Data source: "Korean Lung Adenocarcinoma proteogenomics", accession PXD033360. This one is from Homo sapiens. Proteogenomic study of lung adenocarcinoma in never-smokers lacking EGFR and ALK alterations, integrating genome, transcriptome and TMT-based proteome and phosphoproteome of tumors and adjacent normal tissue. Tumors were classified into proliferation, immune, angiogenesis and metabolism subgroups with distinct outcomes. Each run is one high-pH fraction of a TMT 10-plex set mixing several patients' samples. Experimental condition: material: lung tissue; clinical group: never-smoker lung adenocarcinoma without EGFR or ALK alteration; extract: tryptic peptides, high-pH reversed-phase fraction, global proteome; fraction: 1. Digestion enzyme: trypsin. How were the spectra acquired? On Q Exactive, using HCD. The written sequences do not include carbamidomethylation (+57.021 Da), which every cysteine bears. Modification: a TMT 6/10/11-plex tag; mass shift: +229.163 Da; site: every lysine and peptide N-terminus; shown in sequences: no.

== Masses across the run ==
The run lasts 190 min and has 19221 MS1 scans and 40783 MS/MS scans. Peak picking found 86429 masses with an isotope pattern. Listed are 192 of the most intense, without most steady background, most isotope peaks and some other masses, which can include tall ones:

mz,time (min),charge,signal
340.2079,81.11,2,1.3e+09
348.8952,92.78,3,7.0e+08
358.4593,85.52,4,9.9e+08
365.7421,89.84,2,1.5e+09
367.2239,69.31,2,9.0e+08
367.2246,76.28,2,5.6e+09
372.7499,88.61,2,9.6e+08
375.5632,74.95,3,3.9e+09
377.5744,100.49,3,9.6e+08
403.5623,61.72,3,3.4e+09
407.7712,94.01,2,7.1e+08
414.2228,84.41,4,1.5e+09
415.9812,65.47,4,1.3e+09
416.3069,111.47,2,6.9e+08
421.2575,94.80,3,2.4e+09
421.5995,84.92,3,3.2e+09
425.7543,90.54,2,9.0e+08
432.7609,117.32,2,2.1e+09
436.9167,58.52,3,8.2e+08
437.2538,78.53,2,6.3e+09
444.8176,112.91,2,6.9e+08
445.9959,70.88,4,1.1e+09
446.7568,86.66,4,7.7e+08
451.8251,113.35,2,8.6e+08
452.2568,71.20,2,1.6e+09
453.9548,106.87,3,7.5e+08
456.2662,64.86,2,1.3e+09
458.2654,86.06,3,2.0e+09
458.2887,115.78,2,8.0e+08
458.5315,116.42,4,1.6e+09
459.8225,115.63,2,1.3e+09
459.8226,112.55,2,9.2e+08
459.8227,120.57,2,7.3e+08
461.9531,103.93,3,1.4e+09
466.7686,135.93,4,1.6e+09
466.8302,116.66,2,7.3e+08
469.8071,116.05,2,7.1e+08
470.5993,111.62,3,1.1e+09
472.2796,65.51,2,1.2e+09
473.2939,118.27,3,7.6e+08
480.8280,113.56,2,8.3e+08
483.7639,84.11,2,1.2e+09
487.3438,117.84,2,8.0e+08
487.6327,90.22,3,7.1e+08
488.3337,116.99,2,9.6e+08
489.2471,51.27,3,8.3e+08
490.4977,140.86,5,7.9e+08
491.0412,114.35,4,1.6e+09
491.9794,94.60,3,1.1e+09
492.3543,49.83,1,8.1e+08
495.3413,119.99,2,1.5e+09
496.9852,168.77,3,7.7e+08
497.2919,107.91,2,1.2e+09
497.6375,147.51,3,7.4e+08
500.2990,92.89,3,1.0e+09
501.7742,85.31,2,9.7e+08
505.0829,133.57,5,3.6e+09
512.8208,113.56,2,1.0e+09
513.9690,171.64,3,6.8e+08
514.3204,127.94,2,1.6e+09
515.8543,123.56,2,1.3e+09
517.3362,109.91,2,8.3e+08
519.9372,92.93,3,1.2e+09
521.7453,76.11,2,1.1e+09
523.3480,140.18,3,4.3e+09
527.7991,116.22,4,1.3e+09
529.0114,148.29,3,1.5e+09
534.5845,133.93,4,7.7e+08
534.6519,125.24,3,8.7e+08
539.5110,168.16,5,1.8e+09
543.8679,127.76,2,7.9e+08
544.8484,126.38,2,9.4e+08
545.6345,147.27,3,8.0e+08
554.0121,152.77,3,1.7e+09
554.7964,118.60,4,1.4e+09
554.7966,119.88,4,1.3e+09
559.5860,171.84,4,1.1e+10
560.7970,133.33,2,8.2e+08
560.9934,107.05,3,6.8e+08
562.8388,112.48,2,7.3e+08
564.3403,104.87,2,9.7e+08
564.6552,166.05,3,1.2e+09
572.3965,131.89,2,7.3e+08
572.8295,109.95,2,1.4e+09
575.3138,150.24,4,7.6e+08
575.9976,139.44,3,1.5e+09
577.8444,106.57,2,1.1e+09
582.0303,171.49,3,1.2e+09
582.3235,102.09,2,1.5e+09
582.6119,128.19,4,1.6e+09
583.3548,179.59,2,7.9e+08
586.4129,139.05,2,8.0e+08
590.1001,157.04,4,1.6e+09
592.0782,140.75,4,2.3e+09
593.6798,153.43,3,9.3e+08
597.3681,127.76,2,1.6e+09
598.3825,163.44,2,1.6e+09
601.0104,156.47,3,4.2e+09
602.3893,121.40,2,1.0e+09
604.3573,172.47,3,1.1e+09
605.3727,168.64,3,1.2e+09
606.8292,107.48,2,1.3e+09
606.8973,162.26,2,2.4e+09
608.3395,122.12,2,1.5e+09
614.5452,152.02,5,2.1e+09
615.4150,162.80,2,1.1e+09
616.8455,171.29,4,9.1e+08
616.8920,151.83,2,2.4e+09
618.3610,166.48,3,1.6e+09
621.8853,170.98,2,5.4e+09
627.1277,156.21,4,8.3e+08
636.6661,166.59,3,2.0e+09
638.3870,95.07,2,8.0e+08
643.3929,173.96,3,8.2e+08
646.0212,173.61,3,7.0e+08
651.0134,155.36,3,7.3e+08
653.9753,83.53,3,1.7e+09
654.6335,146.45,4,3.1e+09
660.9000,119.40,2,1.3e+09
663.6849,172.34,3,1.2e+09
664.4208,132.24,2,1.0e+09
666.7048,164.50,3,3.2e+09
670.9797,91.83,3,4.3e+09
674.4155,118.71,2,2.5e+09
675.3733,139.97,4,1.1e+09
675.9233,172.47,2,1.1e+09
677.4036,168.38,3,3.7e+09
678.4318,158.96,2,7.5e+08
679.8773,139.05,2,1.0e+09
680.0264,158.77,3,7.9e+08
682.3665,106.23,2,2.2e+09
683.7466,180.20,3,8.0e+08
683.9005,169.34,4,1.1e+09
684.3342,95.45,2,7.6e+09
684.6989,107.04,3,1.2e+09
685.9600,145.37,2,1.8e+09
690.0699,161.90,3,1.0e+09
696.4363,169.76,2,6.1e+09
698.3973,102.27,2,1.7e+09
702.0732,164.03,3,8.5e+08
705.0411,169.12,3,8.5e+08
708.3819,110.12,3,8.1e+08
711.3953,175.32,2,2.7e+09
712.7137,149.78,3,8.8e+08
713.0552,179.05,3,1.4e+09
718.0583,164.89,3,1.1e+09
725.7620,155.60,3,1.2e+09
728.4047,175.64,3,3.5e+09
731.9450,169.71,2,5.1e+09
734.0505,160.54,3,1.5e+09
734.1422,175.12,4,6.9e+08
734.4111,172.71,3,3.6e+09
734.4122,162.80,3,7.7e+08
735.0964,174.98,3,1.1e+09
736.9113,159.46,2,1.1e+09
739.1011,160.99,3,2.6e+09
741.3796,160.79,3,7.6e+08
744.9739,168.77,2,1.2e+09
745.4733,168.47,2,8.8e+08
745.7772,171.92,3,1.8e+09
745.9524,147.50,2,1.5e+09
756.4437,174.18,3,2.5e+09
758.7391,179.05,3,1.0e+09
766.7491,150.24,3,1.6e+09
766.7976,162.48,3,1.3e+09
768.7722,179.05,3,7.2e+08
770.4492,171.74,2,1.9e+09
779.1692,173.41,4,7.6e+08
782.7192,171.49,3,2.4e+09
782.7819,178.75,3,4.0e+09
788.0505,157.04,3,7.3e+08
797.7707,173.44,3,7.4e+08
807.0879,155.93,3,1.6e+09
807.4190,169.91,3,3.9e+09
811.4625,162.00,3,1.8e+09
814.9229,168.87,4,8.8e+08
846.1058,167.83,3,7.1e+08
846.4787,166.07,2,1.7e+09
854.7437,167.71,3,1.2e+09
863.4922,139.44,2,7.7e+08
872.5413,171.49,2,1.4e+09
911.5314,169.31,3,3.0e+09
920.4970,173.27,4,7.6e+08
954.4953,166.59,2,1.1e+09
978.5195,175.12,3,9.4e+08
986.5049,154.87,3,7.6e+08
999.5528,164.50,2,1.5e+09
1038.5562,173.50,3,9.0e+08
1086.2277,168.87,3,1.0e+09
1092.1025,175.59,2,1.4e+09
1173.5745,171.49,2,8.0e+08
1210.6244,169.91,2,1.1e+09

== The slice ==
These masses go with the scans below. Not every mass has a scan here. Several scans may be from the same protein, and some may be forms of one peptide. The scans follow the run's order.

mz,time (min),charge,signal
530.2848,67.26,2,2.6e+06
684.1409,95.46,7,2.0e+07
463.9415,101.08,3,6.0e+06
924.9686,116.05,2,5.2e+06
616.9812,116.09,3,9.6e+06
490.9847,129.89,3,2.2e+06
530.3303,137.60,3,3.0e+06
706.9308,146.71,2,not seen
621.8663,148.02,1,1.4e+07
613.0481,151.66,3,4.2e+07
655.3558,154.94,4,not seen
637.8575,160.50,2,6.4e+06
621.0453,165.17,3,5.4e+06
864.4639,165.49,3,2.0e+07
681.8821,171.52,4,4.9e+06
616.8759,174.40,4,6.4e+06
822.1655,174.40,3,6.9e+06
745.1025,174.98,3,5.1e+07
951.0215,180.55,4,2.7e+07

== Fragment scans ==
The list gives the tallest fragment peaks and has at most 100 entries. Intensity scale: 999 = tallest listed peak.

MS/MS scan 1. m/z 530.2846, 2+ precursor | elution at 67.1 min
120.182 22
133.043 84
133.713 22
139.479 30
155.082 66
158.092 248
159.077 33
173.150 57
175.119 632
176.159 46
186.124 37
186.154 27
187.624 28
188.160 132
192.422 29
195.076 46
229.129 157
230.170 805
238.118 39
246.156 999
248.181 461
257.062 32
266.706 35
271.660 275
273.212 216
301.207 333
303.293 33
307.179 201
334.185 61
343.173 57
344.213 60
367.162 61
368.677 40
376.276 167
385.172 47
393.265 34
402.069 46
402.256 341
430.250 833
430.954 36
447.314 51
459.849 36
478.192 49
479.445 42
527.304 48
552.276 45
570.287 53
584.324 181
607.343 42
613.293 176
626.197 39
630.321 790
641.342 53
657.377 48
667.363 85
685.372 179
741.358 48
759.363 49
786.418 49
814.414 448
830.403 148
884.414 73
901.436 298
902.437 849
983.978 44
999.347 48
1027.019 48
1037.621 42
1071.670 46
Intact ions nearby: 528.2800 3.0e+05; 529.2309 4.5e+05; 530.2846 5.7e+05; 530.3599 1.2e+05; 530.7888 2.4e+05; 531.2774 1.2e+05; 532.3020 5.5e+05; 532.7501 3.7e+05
Ions assigned:
  246.156 y_2
  430.250 b_2
  230.170 cleaved tag
  630.321 y_6
  175.119 y_1
  814.414 b_6
  402.256 a_2
  301.207 b_1
  158.092 y_1-NH3
  273.212 a_1
  584.324 b_4
  685.372 b_5
  613.293 y_6-NH3
  229.129 y_2-NH3
  667.363 b_5-H2O
  155.082 int. PG
  786.418 a_6
  759.363 y_7
  657.377 a_5
  741.358 y_7-H2O
  527.304 b_3
  385.172 int. EPGT
  159.077 int. GT
Candidate: AEPGTEAR
P(correct): 99%

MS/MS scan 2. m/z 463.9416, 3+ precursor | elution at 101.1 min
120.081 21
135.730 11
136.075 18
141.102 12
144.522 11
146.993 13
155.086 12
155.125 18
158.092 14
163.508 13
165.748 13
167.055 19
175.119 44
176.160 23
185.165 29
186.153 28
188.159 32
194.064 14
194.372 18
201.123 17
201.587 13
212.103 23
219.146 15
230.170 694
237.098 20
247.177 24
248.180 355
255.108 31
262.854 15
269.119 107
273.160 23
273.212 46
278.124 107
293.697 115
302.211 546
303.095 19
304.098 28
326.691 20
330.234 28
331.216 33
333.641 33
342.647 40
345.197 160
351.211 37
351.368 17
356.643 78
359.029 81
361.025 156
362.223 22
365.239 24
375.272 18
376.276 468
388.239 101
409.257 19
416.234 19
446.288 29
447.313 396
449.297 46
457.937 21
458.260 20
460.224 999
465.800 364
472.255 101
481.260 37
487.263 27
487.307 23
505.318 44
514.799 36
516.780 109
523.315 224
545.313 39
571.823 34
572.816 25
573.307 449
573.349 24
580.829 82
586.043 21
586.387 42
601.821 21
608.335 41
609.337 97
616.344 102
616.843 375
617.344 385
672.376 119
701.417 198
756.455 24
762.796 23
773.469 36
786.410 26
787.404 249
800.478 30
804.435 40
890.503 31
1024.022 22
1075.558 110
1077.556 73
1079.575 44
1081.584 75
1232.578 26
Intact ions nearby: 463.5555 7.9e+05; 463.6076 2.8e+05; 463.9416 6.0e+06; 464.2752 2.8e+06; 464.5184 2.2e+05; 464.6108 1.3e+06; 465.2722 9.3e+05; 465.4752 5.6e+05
Ions assigned:
  460.224 b_2
  230.170 cleaved tag
  302.211 y_3(2+)
  376.276 y_1
  573.307 b_3
  447.313 y_2
  465.800 y_6(2+)
  787.404 b_5
  523.315 y_7(2+)
  701.417 y_4-NH3
  345.197 b_1
  672.376 b_4
  293.697 y_3-NH3(2+)
  472.255 b_6(2+)
  586.387 y_3-NH3
  545.313 a_3
  351.211 y_4-NH3(2+)
  514.799 y_7-NH3(2+)
  800.478 y_5-NH3
  457.937 prec-H2O(3+)
  409.257 y_5(2+)
Candidate: DDIVDRAK
P(correct): 99%

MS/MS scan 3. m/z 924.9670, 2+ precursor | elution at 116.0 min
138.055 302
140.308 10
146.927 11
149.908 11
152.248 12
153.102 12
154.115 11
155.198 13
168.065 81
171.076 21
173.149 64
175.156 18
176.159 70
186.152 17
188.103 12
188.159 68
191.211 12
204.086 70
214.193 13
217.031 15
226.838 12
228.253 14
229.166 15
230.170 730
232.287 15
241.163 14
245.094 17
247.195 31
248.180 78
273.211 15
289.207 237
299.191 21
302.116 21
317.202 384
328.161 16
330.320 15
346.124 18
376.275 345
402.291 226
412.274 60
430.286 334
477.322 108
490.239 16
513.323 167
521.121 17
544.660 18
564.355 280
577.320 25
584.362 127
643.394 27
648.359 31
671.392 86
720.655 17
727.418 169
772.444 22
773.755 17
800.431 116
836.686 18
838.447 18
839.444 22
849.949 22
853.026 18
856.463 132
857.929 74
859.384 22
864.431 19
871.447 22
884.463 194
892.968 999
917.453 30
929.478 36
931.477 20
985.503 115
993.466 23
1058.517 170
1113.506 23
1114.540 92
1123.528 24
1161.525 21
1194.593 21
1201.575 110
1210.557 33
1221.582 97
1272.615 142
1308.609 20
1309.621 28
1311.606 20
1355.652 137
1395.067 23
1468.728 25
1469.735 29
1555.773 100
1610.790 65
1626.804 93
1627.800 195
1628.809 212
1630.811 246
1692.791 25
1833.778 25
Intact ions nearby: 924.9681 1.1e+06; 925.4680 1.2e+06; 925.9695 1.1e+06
Ions assigned:
  892.968 prec-CH4SO(2+)
  230.170 cleaved tag
  317.202 b_1
  376.275 y_1
  430.286 b_2
  564.355 y_3
  289.207 a_1
  402.291 a_2
  1058.517 b_8-CH4SO
  727.418 y_4
  513.323 b_3-CH4SO
  1272.615 y_9
  1355.652 y_10-CH4SO
  856.463 y_5
  584.362 b_4-CH4SO
  800.431 b_6-CH4SO
  985.503 y_6
  1201.575 y_8
  477.322 y_2
  1221.582 b_9-CH4SO
  1114.540 y_7
  671.392 b_5-CH4SO
  412.274 b_2-H2O
  929.478 b_7-CH4SO
  648.359 b_4
  1469.735 y_11-CH4SO iso1
  1309.621 b_10-CH4SO iso1
  577.320 b_3
  1468.728 y_11-CH4SO
  993.466 b_7
  1308.609 b_10-CH4SO
  864.431 b_6
  838.447 y_5-H2O
  346.124 int. SEE
Candidate: SLM(+15.99)ASEEEYSTK
P(correct): 99%

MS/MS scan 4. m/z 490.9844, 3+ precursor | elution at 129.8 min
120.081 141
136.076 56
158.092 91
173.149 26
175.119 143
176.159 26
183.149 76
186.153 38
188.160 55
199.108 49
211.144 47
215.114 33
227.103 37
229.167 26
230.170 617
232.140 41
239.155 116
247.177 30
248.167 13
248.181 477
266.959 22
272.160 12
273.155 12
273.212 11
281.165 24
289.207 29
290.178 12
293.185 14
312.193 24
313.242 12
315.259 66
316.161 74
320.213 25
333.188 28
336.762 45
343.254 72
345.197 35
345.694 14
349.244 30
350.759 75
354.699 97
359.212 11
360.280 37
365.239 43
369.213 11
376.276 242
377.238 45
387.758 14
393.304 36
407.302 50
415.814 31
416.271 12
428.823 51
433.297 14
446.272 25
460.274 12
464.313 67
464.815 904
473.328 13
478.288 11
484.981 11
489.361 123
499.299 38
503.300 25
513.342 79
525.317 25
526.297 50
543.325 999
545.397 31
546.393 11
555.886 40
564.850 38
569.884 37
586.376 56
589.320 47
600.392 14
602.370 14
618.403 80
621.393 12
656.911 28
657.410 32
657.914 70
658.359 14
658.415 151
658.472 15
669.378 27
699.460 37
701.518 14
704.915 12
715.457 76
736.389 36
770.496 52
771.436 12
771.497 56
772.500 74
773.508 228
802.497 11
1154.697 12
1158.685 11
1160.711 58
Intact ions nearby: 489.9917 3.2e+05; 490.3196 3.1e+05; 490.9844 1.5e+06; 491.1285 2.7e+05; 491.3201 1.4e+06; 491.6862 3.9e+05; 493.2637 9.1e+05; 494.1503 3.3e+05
Ions assigned:
  543.325 y_5
  464.815 b_4(2+)
  230.170 cleaved tag
  175.119 y_1
  158.092 y_1-NH3
  513.342 b_5(2+)
  350.759 b_2(2+)
  316.161 y_3-NH3
  343.254 b_1
  315.259 a_1
  586.376 int. KLD
  407.302 b_3(2+)
  526.297 y_5-NH3
  232.140 y_2
  564.850 y_8(2+)
  569.884 b_6(2+)
  215.114 y_2-NH3
  333.188 y_3
  525.317 y_5-H2O
  446.272 y_4
  312.193 int. PIT
  272.160 int. ITG
  771.436 y_7
  369.213 int. PITG
  484.981 prec-H2O(3+)
Candidate: LKLDPITGR
P(correct): 99%

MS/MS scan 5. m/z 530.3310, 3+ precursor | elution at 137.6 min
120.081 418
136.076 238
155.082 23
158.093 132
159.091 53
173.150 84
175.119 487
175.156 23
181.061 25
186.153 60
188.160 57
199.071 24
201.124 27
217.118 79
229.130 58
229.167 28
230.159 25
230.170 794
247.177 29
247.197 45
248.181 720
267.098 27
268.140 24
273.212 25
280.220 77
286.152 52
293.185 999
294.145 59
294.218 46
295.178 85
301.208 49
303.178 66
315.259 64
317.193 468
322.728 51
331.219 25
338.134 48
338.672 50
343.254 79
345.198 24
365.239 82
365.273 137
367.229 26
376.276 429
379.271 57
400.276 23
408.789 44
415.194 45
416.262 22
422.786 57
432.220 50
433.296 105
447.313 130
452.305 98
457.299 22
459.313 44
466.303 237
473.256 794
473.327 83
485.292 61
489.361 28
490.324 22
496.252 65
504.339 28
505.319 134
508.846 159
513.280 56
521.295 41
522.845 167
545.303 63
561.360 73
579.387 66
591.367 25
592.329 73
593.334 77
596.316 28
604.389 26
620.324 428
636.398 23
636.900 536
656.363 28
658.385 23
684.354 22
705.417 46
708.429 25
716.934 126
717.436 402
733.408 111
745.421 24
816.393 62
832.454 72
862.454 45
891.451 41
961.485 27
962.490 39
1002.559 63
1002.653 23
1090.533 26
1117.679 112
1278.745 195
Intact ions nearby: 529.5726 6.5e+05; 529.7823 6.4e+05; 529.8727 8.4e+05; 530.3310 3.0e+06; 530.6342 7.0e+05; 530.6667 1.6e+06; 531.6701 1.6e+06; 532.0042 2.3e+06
Ions assigned:
  230.170 cleaved tag
  636.900 b_8(2+)
  175.119 y_1
  317.193 y_3
  466.303 b_5(2+)
  522.845 b_6(2+)
  158.093 y_1-NH3
  832.454 y_8
  579.387 b_7(2+)
  1002.559 y_10
  545.303 y_5
  229.130 y_2-NH3
  379.271 b_3(2+)
  422.786 b_4(2+)
  322.728 b_2(2+)
  432.220 y_4
  294.218 b_1(2+)
  415.194 y_4-NH3
  745.421 y_7
  658.385 y_6
  457.299 b_5-H2O(2+)
Candidate: KGLSSILDAAR
P(correct): 99%

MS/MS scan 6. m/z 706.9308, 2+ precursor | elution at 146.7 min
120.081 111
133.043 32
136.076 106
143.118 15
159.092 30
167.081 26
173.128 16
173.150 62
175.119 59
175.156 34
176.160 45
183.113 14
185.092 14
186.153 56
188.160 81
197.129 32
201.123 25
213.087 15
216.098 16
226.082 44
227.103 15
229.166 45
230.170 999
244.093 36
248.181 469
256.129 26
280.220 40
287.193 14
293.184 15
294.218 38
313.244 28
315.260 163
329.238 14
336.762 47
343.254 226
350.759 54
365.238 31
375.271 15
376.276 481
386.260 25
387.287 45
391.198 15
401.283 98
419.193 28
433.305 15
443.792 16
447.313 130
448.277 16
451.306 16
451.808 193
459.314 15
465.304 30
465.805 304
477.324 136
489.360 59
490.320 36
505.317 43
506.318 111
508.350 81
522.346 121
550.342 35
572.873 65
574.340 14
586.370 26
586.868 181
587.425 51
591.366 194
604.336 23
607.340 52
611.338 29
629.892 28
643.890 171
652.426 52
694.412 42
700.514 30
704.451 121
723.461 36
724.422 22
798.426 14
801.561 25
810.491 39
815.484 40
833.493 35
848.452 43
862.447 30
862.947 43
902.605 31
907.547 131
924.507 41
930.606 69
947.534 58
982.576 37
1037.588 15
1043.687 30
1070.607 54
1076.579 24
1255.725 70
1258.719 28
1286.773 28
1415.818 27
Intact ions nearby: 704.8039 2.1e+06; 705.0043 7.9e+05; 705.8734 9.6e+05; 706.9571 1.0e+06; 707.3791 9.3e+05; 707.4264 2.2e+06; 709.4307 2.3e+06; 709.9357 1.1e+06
Ions assigned:
  230.170 cleaved tag
  376.276 y_1
  343.254 b_1
  315.260 a_1
  907.547 y_6
  506.318 b_2
  136.076 imm Y
  489.360 y_2
  1070.607 y_7
  652.426 y_3
  924.507 b_6
  810.491 y_5
  723.461 y_4
  419.193 int. YPSA
  256.129 int. PSA
  1037.588 b_7
Candidate: IYPSAYIK
P(correct): 99%
Probably mixed in: KLTELENELNTK, charge 3, m/z 707.09; its peaks: y_2 477.324, y_3 591.366, b_2 700.514, y_4 704.451, b_3 801.561, y_5 833.493, b_4 930.606, y_6 947.534, b_5 1043.687, y_7 1076.579, b_7 1286.773, b_8 1415.818

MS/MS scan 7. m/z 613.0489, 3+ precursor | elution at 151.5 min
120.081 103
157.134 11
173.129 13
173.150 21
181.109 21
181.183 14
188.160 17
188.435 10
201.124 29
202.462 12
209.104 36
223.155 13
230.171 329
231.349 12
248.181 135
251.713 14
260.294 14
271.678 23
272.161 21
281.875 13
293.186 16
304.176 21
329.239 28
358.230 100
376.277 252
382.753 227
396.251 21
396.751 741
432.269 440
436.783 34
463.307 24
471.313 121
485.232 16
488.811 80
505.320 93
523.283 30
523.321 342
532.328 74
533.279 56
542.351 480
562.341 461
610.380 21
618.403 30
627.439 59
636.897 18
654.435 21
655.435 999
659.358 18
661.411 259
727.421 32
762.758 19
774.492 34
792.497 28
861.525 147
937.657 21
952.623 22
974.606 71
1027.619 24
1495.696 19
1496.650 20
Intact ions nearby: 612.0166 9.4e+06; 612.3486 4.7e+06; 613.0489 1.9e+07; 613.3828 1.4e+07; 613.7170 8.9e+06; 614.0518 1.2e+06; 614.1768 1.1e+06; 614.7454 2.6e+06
Ions assigned:
  655.435 b_4
  396.751 b_5(2+)
  542.351 b_3
  562.341 y_3
  432.269 b_6(2+)
  230.171 cleaved tag
  661.411 y_4
  376.277 y_1
  861.525 y_6
  471.313 b_2
  358.230 b_1
  505.320 y_2
  488.811 b_7(2+)
  532.328 b_8(2+)
  974.606 y_7
  627.439 a_4
  209.104 int. HA
  774.492 y_5
  201.124 int. LS
  792.497 b_5
  272.161 int. ALS
  181.109 int. HA-CO
  173.129 int. LS-CO
Candidate: QIALHALSLVGEK
P(correct): 99%

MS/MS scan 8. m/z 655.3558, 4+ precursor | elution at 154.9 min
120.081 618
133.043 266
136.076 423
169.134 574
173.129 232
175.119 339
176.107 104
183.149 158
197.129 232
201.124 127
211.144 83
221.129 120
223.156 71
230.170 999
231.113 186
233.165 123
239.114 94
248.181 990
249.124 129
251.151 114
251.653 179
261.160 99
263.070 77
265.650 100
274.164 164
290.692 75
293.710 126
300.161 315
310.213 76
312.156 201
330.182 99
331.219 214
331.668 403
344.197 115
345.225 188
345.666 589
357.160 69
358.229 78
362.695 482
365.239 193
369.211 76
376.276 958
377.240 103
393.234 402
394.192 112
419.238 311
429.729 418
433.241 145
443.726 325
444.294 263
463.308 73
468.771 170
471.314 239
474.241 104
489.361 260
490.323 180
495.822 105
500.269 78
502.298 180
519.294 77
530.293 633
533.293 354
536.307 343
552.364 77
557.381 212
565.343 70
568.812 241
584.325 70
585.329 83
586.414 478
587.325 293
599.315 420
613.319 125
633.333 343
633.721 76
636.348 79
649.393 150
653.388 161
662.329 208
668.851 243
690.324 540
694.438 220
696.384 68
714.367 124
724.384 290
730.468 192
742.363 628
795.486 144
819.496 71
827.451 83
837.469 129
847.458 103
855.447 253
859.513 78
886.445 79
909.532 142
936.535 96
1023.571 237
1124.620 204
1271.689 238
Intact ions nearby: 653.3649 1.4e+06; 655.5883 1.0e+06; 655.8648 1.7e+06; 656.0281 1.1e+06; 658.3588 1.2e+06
Ions assigned:
  230.170 cleaved tag
  530.293 b_2
  120.081 imm F
  345.666 b_3(2+)
  690.324 b_3
  136.076 imm Y
  393.234 b_1
  175.119 y_1
  443.726 b_5(2+)
  133.043 imm C(cam)
  444.294 y_4
  1271.689 y_11
  1023.571 y_9
  694.438 y_6
  557.381 y_5
  662.329 a_3
  1124.620 y_10
  365.239 a_1
  345.225 y_3
  502.298 a_2
  795.486 y_7
  909.532 y_8
  394.192 b_4(2+)
  265.650 b_2(2+)
  886.445 b_5
  636.348 y_11(2+)
  500.269 b_6(2+)
  310.213 int. PVL
  357.160 int. CPV
Candidate: YHCPVLFTVFTNNTHIVAVR via the M+1 peak
P(correct): 99%

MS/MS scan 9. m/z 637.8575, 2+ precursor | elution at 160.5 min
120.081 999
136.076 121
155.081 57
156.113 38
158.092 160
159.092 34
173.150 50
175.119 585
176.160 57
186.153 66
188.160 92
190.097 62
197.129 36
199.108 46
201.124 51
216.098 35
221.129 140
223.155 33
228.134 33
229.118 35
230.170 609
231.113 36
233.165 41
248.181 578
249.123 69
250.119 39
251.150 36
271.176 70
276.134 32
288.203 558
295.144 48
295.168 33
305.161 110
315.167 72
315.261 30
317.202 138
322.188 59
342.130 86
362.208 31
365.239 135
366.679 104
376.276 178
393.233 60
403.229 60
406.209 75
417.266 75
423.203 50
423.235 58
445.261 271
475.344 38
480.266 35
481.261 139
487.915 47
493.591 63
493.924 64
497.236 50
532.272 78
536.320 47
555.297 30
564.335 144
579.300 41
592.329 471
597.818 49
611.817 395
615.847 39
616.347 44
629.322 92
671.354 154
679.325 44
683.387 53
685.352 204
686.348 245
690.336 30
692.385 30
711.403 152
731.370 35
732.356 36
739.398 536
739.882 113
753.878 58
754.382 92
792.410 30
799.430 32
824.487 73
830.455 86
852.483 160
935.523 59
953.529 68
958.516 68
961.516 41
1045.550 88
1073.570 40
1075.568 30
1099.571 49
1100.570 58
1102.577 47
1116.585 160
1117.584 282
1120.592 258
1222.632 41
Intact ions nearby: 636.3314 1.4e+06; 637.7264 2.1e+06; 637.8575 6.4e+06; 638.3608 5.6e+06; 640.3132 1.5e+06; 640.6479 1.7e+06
Ions assigned:
  120.081 imm F
  230.170 cleaved tag
  175.119 y_1
  739.398 b_4
  592.329 b_3
  445.261 b_2
  852.483 b_5
  158.092 y_1-NH3
  711.403 a_4
  564.335 a_3
  317.202 b_1
  305.161 y_2-NH3
  830.455 y_6
  406.209 y_3-NH3
  417.266 a_2
  824.487 a_5
  958.516 y_7
  953.529 b_6
  322.188 y_2
  935.523 b_6-H2O
  423.235 y_3
  683.387 y_5
  423.203 int. QFF
  536.320 y_4
  362.208 int. FIT
Candidate: SQFFITFR
P(correct): 99%

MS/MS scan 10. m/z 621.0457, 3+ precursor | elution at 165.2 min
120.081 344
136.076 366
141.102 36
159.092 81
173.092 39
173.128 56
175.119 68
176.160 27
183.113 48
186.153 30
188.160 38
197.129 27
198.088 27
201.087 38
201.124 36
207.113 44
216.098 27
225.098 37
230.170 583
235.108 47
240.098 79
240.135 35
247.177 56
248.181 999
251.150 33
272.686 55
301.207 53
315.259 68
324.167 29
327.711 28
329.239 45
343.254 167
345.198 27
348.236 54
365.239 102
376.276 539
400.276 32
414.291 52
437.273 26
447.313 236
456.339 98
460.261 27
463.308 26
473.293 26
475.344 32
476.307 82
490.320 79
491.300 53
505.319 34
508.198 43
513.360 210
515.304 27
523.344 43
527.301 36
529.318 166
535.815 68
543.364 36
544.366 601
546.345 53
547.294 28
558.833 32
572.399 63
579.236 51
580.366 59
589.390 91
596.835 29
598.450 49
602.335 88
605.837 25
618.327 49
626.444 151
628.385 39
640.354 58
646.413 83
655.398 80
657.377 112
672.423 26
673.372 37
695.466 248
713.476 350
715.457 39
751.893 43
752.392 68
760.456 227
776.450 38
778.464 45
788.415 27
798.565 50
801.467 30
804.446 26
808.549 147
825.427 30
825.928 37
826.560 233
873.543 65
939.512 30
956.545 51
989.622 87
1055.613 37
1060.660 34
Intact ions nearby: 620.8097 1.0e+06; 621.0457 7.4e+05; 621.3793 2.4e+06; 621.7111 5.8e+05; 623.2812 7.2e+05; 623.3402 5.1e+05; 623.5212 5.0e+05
Ions assigned:
  544.366 y_3
  230.170 cleaved tag
  376.276 y_1
  136.076 imm Y
  713.476 b_5
  695.466 b_5-H2O
  447.313 y_2
  826.560 b_6
  513.360 b_3
  343.254 b_1
  626.444 b_4
  808.549 b_6-H2O
  456.339 b_2
  989.622 b_7
  655.398 y_4-NH3
  315.259 a_1
  272.686 y_3(2+)
  798.565 a_6
  598.450 a_4
  1060.660 b_8
  801.467 y_5
  672.423 y_4
Candidate: LLGISLYAEQPAK
P(correct): 99%

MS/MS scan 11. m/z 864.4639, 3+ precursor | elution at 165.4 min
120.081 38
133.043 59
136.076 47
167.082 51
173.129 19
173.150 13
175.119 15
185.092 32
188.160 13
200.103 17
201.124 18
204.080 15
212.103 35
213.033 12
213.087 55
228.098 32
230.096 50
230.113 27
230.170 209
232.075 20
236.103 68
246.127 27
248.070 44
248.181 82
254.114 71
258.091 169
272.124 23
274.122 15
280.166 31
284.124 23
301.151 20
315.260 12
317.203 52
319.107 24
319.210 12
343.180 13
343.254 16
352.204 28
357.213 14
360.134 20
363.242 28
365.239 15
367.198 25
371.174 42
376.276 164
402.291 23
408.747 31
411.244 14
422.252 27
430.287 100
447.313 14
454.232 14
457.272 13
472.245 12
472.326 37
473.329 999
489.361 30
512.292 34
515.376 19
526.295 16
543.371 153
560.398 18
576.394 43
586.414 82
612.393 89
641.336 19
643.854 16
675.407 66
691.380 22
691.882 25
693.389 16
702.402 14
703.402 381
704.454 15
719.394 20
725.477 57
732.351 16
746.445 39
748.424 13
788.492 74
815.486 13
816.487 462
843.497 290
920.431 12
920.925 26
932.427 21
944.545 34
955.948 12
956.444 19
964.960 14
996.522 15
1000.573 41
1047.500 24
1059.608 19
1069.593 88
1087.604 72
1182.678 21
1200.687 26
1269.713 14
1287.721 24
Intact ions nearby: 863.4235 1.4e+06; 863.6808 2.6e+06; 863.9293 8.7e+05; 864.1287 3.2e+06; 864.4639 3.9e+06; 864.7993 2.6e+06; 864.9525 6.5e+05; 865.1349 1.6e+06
Ions assigned:
  473.329 y_2
  816.487 b_5
  703.402 b_4
  843.497 y_5
  230.170 cleaved tag
  258.091 int. PC
  376.276 y_1
  543.371 b_3
  430.287 b_2
  1069.593 b_8-H2O
  586.414 y_3
  788.492 a_5
  1087.604 b_8
  254.114 int. PSS-H2O
  675.407 a_4
  133.043 imm C(cam)
  317.203 b_1
  167.082 int. PS-H2O
  230.096 int. PC-CO
  248.070 int. SC
  371.174 int. CLP
  1000.573 b_7
  746.445 y_4
  212.103 int. QT-H2O
  944.545 y_6
  185.092 int. PS
  422.252 y_5(2+)
  246.127 int. LC-CO
  230.113 int. QT
  1200.687 b_9
  319.107 int. SCA
  1287.721 b_10
  272.124 int. PSS
  402.291 a_2
  1182.678 b_9-H2O
  360.134 int. CAQ
  232.075 int. CA
  301.151 int. AQT
  515.376 a_3
  1059.608 a_8
  173.129 int. SI-CO
  201.124 int. SI
  200.103 int. AQ
  204.080 int. CA-CO
  274.122 int. LC
  1269.713 b_10-H2O
Candidate: SLLCLPSSISCAQTPCIPK via the M+1 peak
P(correct): 98%

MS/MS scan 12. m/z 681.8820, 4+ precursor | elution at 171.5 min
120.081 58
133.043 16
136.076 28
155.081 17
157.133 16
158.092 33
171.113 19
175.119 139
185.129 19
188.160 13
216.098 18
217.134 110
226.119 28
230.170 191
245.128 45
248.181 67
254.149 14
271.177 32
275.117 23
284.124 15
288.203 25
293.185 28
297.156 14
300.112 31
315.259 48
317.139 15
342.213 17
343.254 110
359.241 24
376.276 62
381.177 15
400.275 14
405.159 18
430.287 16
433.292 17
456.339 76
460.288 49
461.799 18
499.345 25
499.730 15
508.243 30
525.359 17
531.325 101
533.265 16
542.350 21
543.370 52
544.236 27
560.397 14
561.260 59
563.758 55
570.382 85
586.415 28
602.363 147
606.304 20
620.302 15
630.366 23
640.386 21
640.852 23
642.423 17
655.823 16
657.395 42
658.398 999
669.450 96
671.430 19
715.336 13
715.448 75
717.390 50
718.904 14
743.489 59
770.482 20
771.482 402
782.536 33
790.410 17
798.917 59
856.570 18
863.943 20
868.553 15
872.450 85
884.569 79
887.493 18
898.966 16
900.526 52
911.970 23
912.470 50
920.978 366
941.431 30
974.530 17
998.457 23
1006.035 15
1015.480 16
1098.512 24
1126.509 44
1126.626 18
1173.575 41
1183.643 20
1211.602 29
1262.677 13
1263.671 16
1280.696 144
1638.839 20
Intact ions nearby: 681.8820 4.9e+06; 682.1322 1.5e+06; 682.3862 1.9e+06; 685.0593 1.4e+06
Ions assigned:
  658.398 b_4
  771.482 b_5
  920.978 y_17(2+)
  230.170 cleaved tag
  602.363 y_6
  1280.696 y_13
  175.119 y_1
  217.134 int. PF-CO
  343.254 b_1
  531.325 y_5
  872.450 y_16(2+)
  884.569 b_6
  456.339 b_2
  715.448 y_7
  561.260 int. PFCR
  798.917 y_15(2+)
  743.489 a_5
  120.081 imm F
  543.370 b_3
  900.526 y_9
  912.470 y_17-NH3(2+)
  460.288 y_4
  315.259 a_1
  245.128 int. PF
  158.092 y_1-NH3
  271.177 y_2-NH3
  288.203 y_2
  359.241 y_3
  640.852 y_13(2+)
  911.970 y_17-H2O(2+)
  640.386 b_4-H2O
  1183.643 y_12
  863.943 y_16-NH3(2+)
  185.129 int. LA
  1126.626 y_11
  405.159 int. PFC
  856.570 a_6
  525.359 b_3-H2O
  155.081 int. PG
  342.213 y_3-NH3
  790.410 y_15-NH3(2+)
  1263.671 y_13-NH3
  157.133 int. LA-CO
  133.043 imm C(cam)
  284.124 int. GPE
  317.139 int. CR
  381.177 int. PGPE
  718.904 y_14(2+)
  715.336 int. PFCRPG
  1262.677 y_13-H2O
Candidate: ILSDLLPFCRPGPEGQLAATALR
P(correct): 99%

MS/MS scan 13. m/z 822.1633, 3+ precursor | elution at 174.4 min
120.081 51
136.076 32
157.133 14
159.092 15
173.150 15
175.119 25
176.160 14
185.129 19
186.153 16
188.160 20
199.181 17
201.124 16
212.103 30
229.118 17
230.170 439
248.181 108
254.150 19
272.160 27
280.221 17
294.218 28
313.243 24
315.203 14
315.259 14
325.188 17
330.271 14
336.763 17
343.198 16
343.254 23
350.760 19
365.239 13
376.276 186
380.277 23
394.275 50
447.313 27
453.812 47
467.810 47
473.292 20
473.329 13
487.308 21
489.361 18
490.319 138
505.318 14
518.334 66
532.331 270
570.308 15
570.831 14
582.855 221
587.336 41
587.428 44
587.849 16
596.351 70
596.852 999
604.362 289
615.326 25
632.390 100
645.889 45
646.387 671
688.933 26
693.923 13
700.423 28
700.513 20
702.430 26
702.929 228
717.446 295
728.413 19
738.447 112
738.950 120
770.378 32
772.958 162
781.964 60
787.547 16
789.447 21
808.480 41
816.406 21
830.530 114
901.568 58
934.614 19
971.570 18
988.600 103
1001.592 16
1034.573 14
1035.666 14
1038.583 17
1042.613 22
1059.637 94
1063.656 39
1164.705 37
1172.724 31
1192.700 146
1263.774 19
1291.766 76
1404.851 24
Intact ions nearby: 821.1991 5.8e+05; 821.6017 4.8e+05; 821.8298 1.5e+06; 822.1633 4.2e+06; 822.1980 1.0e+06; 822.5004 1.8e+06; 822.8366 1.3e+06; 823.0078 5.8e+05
Ions assigned:
  596.852 b_6(2+)
  646.387 b_7(2+)
  230.170 cleaved tag
  717.446 y_4
  604.362 y_3
  532.331 b_5(2+)
  702.929 b_8(2+)
  376.276 y_1
  772.958 b_10-H2O(2+)
  1192.700 b_6
  490.319 y_2
  738.950 b_9(2+) iso1
  830.530 y_5
  738.447 b_9(2+)
  988.600 y_7
  1059.637 y_8
  1291.766 b_7
  781.964 b_10(2+)
  901.568 y_6
  120.081 imm F
  394.275 b_3(2+)
  467.810 b_4(2+)
  587.428 b_1
  808.480 b_11-H2O(2+)
  587.336 y_3-NH3
  1063.656 b_5
  1164.705 a_6
  1172.724 y_9
  700.423 y_4-NH3
  294.218 b_1(2+)
  272.160 int. IAS
  1404.851 b_8
  1042.613 y_8-NH3
  700.513 b_2
  473.292 y_2-NH3
  185.129 int. IA
  1263.774 a_7
  254.150 int. IAS-H2O
  350.760 b_2(2+)
  934.614 b_4
  971.570 y_7-NH3
  229.118 int. EV
  201.124 int. LS
  787.547 b_3
  587.849 b_6-H2O(2+)
  343.198 int. IASA
  157.133 int. IA-CO
  1035.666 a_5
  693.923 b_8-H2O(2+)
Candidate: KLSFEEVIASAILNNK via the M+1 peak
P(correct): 99%

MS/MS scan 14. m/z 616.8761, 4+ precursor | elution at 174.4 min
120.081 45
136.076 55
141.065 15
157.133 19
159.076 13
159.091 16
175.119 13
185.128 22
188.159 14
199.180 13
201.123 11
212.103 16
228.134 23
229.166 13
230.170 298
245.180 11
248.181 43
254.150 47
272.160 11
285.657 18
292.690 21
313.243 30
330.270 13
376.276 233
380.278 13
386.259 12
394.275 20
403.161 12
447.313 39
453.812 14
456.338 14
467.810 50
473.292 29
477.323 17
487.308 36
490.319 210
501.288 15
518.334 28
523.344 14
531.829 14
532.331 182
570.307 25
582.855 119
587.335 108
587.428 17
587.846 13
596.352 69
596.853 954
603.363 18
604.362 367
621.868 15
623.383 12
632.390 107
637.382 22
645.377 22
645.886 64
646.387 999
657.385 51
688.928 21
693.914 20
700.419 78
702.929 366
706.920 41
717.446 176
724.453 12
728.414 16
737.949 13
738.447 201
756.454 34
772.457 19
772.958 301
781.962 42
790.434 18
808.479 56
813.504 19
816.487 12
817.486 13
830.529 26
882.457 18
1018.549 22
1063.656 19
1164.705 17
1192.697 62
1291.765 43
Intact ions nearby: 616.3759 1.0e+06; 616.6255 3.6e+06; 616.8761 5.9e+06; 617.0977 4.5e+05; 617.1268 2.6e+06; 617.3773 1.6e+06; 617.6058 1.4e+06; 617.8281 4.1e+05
Ions assigned:
  646.387 b_7(2+)
  596.853 b_6(2+)
  604.362 y_3
  702.929 b_8(2+)
  772.958 b_10-H2O(2+)
  230.170 cleaved tag
  376.276 y_1
  490.319 y_2
  738.447 b_9(2+)
  532.331 b_5(2+)
  717.446 y_4
  587.335 y_3-NH3
  700.419 y_4-NH3
  1192.697 b_6
  808.479 b_11-H2O(2+)
  467.810 b_4(2+)
  254.150 int. IAS-H2O
  120.081 imm F
  1291.765 b_7
  781.962 b_10(2+)
  473.292 y_2-NH3
  830.529 y_5
  228.134 int. LN
  185.128 int. IA
  637.382 b_7-H2O(2+)
  394.275 b_3(2+)
  1063.656 b_5
  157.133 int. IA-CO
  813.504 y_5-NH3
  587.428 b_1
  1164.705 a_6
  141.065 int. AS-H2O
  817.486 b_11(2+)
  159.076 int. AS
  587.846 b_6-H2O(2+)
  272.160 int. IAS
  201.123 int. LS
Candidate: KLSFEEVIASAILNNK via the M+1 peak
P(correct): 99%

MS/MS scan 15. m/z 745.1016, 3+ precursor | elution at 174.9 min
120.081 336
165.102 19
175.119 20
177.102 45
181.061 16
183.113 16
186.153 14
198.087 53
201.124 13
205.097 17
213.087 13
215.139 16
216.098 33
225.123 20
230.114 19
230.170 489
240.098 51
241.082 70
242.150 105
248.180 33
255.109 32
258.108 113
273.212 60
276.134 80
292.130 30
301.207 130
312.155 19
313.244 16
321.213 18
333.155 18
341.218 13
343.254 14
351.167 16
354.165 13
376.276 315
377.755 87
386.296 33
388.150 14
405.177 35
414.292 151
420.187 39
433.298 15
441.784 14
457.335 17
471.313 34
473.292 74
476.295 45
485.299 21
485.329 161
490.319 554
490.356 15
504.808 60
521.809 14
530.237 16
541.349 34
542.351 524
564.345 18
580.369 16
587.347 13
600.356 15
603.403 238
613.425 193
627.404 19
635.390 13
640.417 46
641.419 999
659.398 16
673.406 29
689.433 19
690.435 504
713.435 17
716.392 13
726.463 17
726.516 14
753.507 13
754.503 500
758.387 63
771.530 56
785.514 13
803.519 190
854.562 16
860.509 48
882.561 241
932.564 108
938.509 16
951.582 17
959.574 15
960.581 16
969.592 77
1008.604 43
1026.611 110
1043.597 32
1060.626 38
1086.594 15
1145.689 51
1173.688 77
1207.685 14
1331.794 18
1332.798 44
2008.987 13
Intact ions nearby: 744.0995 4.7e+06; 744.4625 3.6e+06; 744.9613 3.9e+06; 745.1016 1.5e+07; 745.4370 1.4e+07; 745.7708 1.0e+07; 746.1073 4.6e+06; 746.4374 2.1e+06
Ions assigned:
  641.419 b_5
  490.319 y_2
  542.351 b_4
  690.435 y_4
  754.503 b_6
  230.170 cleaved tag
  120.081 imm F
  376.276 y_1
  882.561 b_7
  603.403 y_3
  613.425 a_5
  803.519 y_5
  485.329 b_3
  414.292 b_2
  301.207 b_1
  258.108 int. QE
  1026.611 b_9
  932.564 y_6
  242.150 int. LQ
  276.134 int. FQ
  1173.688 b_10
  969.592 b_8
  473.292 y_2-NH3
  273.212 a_1
  198.087 int. QS-H2O
  240.098 int. QE-H2O
  1145.689 a_10
  177.102 int. GF-CO
  1008.604 b_9-H2O
  420.187 int. QSGF
  1060.626 y_7
  405.177 int. FQE
  386.296 a_2
  216.098 int. QS
  1043.597 y_7-NH3
  292.130 int. SGF
  673.406 y_4-NH3
  230.114 int. QE-CO
  333.155 int. GFQ
  951.582 b_8-H2O
  457.335 a_3
  205.097 int. GF
  183.113 int. LS-H2O
  854.562 a_7
  521.809 y_7-H2O(2+)
  1207.685 y_8
  785.514 y_5-H2O
  341.218 int. VLQ
  201.124 int. LS
Candidate: ALAGVLQSGFQELSLNK
P(correct): 99%

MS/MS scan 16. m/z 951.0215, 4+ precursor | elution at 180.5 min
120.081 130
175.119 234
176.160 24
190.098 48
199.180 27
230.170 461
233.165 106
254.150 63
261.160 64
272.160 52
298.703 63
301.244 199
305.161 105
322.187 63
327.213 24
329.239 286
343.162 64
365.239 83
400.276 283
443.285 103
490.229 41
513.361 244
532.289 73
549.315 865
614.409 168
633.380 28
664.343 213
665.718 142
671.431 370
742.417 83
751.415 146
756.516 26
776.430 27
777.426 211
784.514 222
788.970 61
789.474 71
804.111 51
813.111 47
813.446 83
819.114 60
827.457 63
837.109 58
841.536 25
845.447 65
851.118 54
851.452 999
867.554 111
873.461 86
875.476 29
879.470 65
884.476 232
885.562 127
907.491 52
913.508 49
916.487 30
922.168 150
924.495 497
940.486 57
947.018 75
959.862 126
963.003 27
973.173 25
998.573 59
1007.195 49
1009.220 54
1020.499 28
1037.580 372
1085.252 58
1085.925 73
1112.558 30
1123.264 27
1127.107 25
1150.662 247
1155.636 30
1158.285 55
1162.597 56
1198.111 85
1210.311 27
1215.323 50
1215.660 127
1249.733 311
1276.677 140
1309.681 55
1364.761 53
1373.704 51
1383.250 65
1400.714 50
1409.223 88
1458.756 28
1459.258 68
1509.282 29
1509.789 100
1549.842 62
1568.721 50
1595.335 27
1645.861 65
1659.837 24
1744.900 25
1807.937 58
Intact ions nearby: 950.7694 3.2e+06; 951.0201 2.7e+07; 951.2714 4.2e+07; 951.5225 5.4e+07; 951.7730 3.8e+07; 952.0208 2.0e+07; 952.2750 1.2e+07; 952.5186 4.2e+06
Ions assigned:
  549.315 y_4
  924.495 y_7
  230.170 cleaved tag
  1037.580 y_8
  1249.733 y_10
  1150.662 y_9
  175.119 y_1
  664.343 y_5
  777.426 y_6
  120.081 imm F
  305.161 y_2-NH3
  532.289 y_4-NH3
  343.162 int. QDV
  254.150 int. LTG-H2O
  322.187 y_2
  1549.842 y_13
  1364.761 y_11
  272.160 int. LTG
  490.229 int. FIDN
  327.213 int. RVA
Candidate: ARVALTGLTVAEYFRDQEGQDVLLFIDNIFR via the M+2 peak
P(correct): 85%

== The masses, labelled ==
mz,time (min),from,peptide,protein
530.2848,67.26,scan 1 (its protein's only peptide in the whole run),AEPGTEAR,SLC45A3 (rests on one peptide)
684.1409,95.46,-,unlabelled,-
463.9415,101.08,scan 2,DDIVDRAK,GARS1
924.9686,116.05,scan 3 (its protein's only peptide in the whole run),SLM(+15.99)ASEEEYSTK,TPM2 (or a close relative) (rests on one peptide)
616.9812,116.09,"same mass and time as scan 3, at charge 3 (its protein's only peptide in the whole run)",SLM(+15.99)ASEEEYSTK,TPM2 (or a close relative) (rests on one peptide)
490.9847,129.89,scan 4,LKLDPITGR,HNRNPD
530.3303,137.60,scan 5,KGLSSILDAAR,ARHGEF1
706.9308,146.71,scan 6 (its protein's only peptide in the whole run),IYPSAYIK,SMAD4 (rests on one peptide)
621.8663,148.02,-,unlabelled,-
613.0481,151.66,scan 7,QIALHALSLVGEK,PARP4
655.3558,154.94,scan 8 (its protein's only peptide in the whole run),YHCPVLFTVFTNNTHIVAVR via the M+1 peak,PPIL2 (rests on one peptide)
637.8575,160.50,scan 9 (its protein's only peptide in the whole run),SQFFITFR,PPIL2 (rests on one peptide)
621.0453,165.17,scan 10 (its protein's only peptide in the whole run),LLGISLYAEQPAK,MIPEP (rests on one peptide)
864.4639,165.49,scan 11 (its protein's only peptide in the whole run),SLLCLPSSISCAQTPCIPK via the M+1 peak,IL16 (rests on one peptide)
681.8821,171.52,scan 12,ILSDLLPFCRPGPEGQLAATALR,ARHGEF1
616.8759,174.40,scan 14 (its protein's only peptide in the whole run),KLSFEEVIASAILNNK via the M+1 peak,SPG11 (rests on one peptide)
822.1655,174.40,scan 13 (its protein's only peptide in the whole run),KLSFEEVIASAILNNK via the M+1 peak,SPG11 (rests on one peptide)
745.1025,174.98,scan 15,ALAGVLQSGFQELSLNK,LPCAT3
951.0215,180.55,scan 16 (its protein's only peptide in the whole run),ARVALTGLTVAEYFRDQEGQDVLLFIDNIFR via the M+2 peak,ATP5F1B (rests on one peptide)

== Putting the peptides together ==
- Scans 5 and 12: 2 peptides of Rho guanine nucleotide exchange factor 1 (ARHGEF1, Q92888). These scans cover residues 263-273 and 807-829 of its 912 residues.
- Scans 8 and 9: 2 peptides of RING-type E3 ubiquitin-protein ligase PPIL2 (PPIL2, Q13356). These scans cover residues 101-120 and 378-385 of its 520 residues.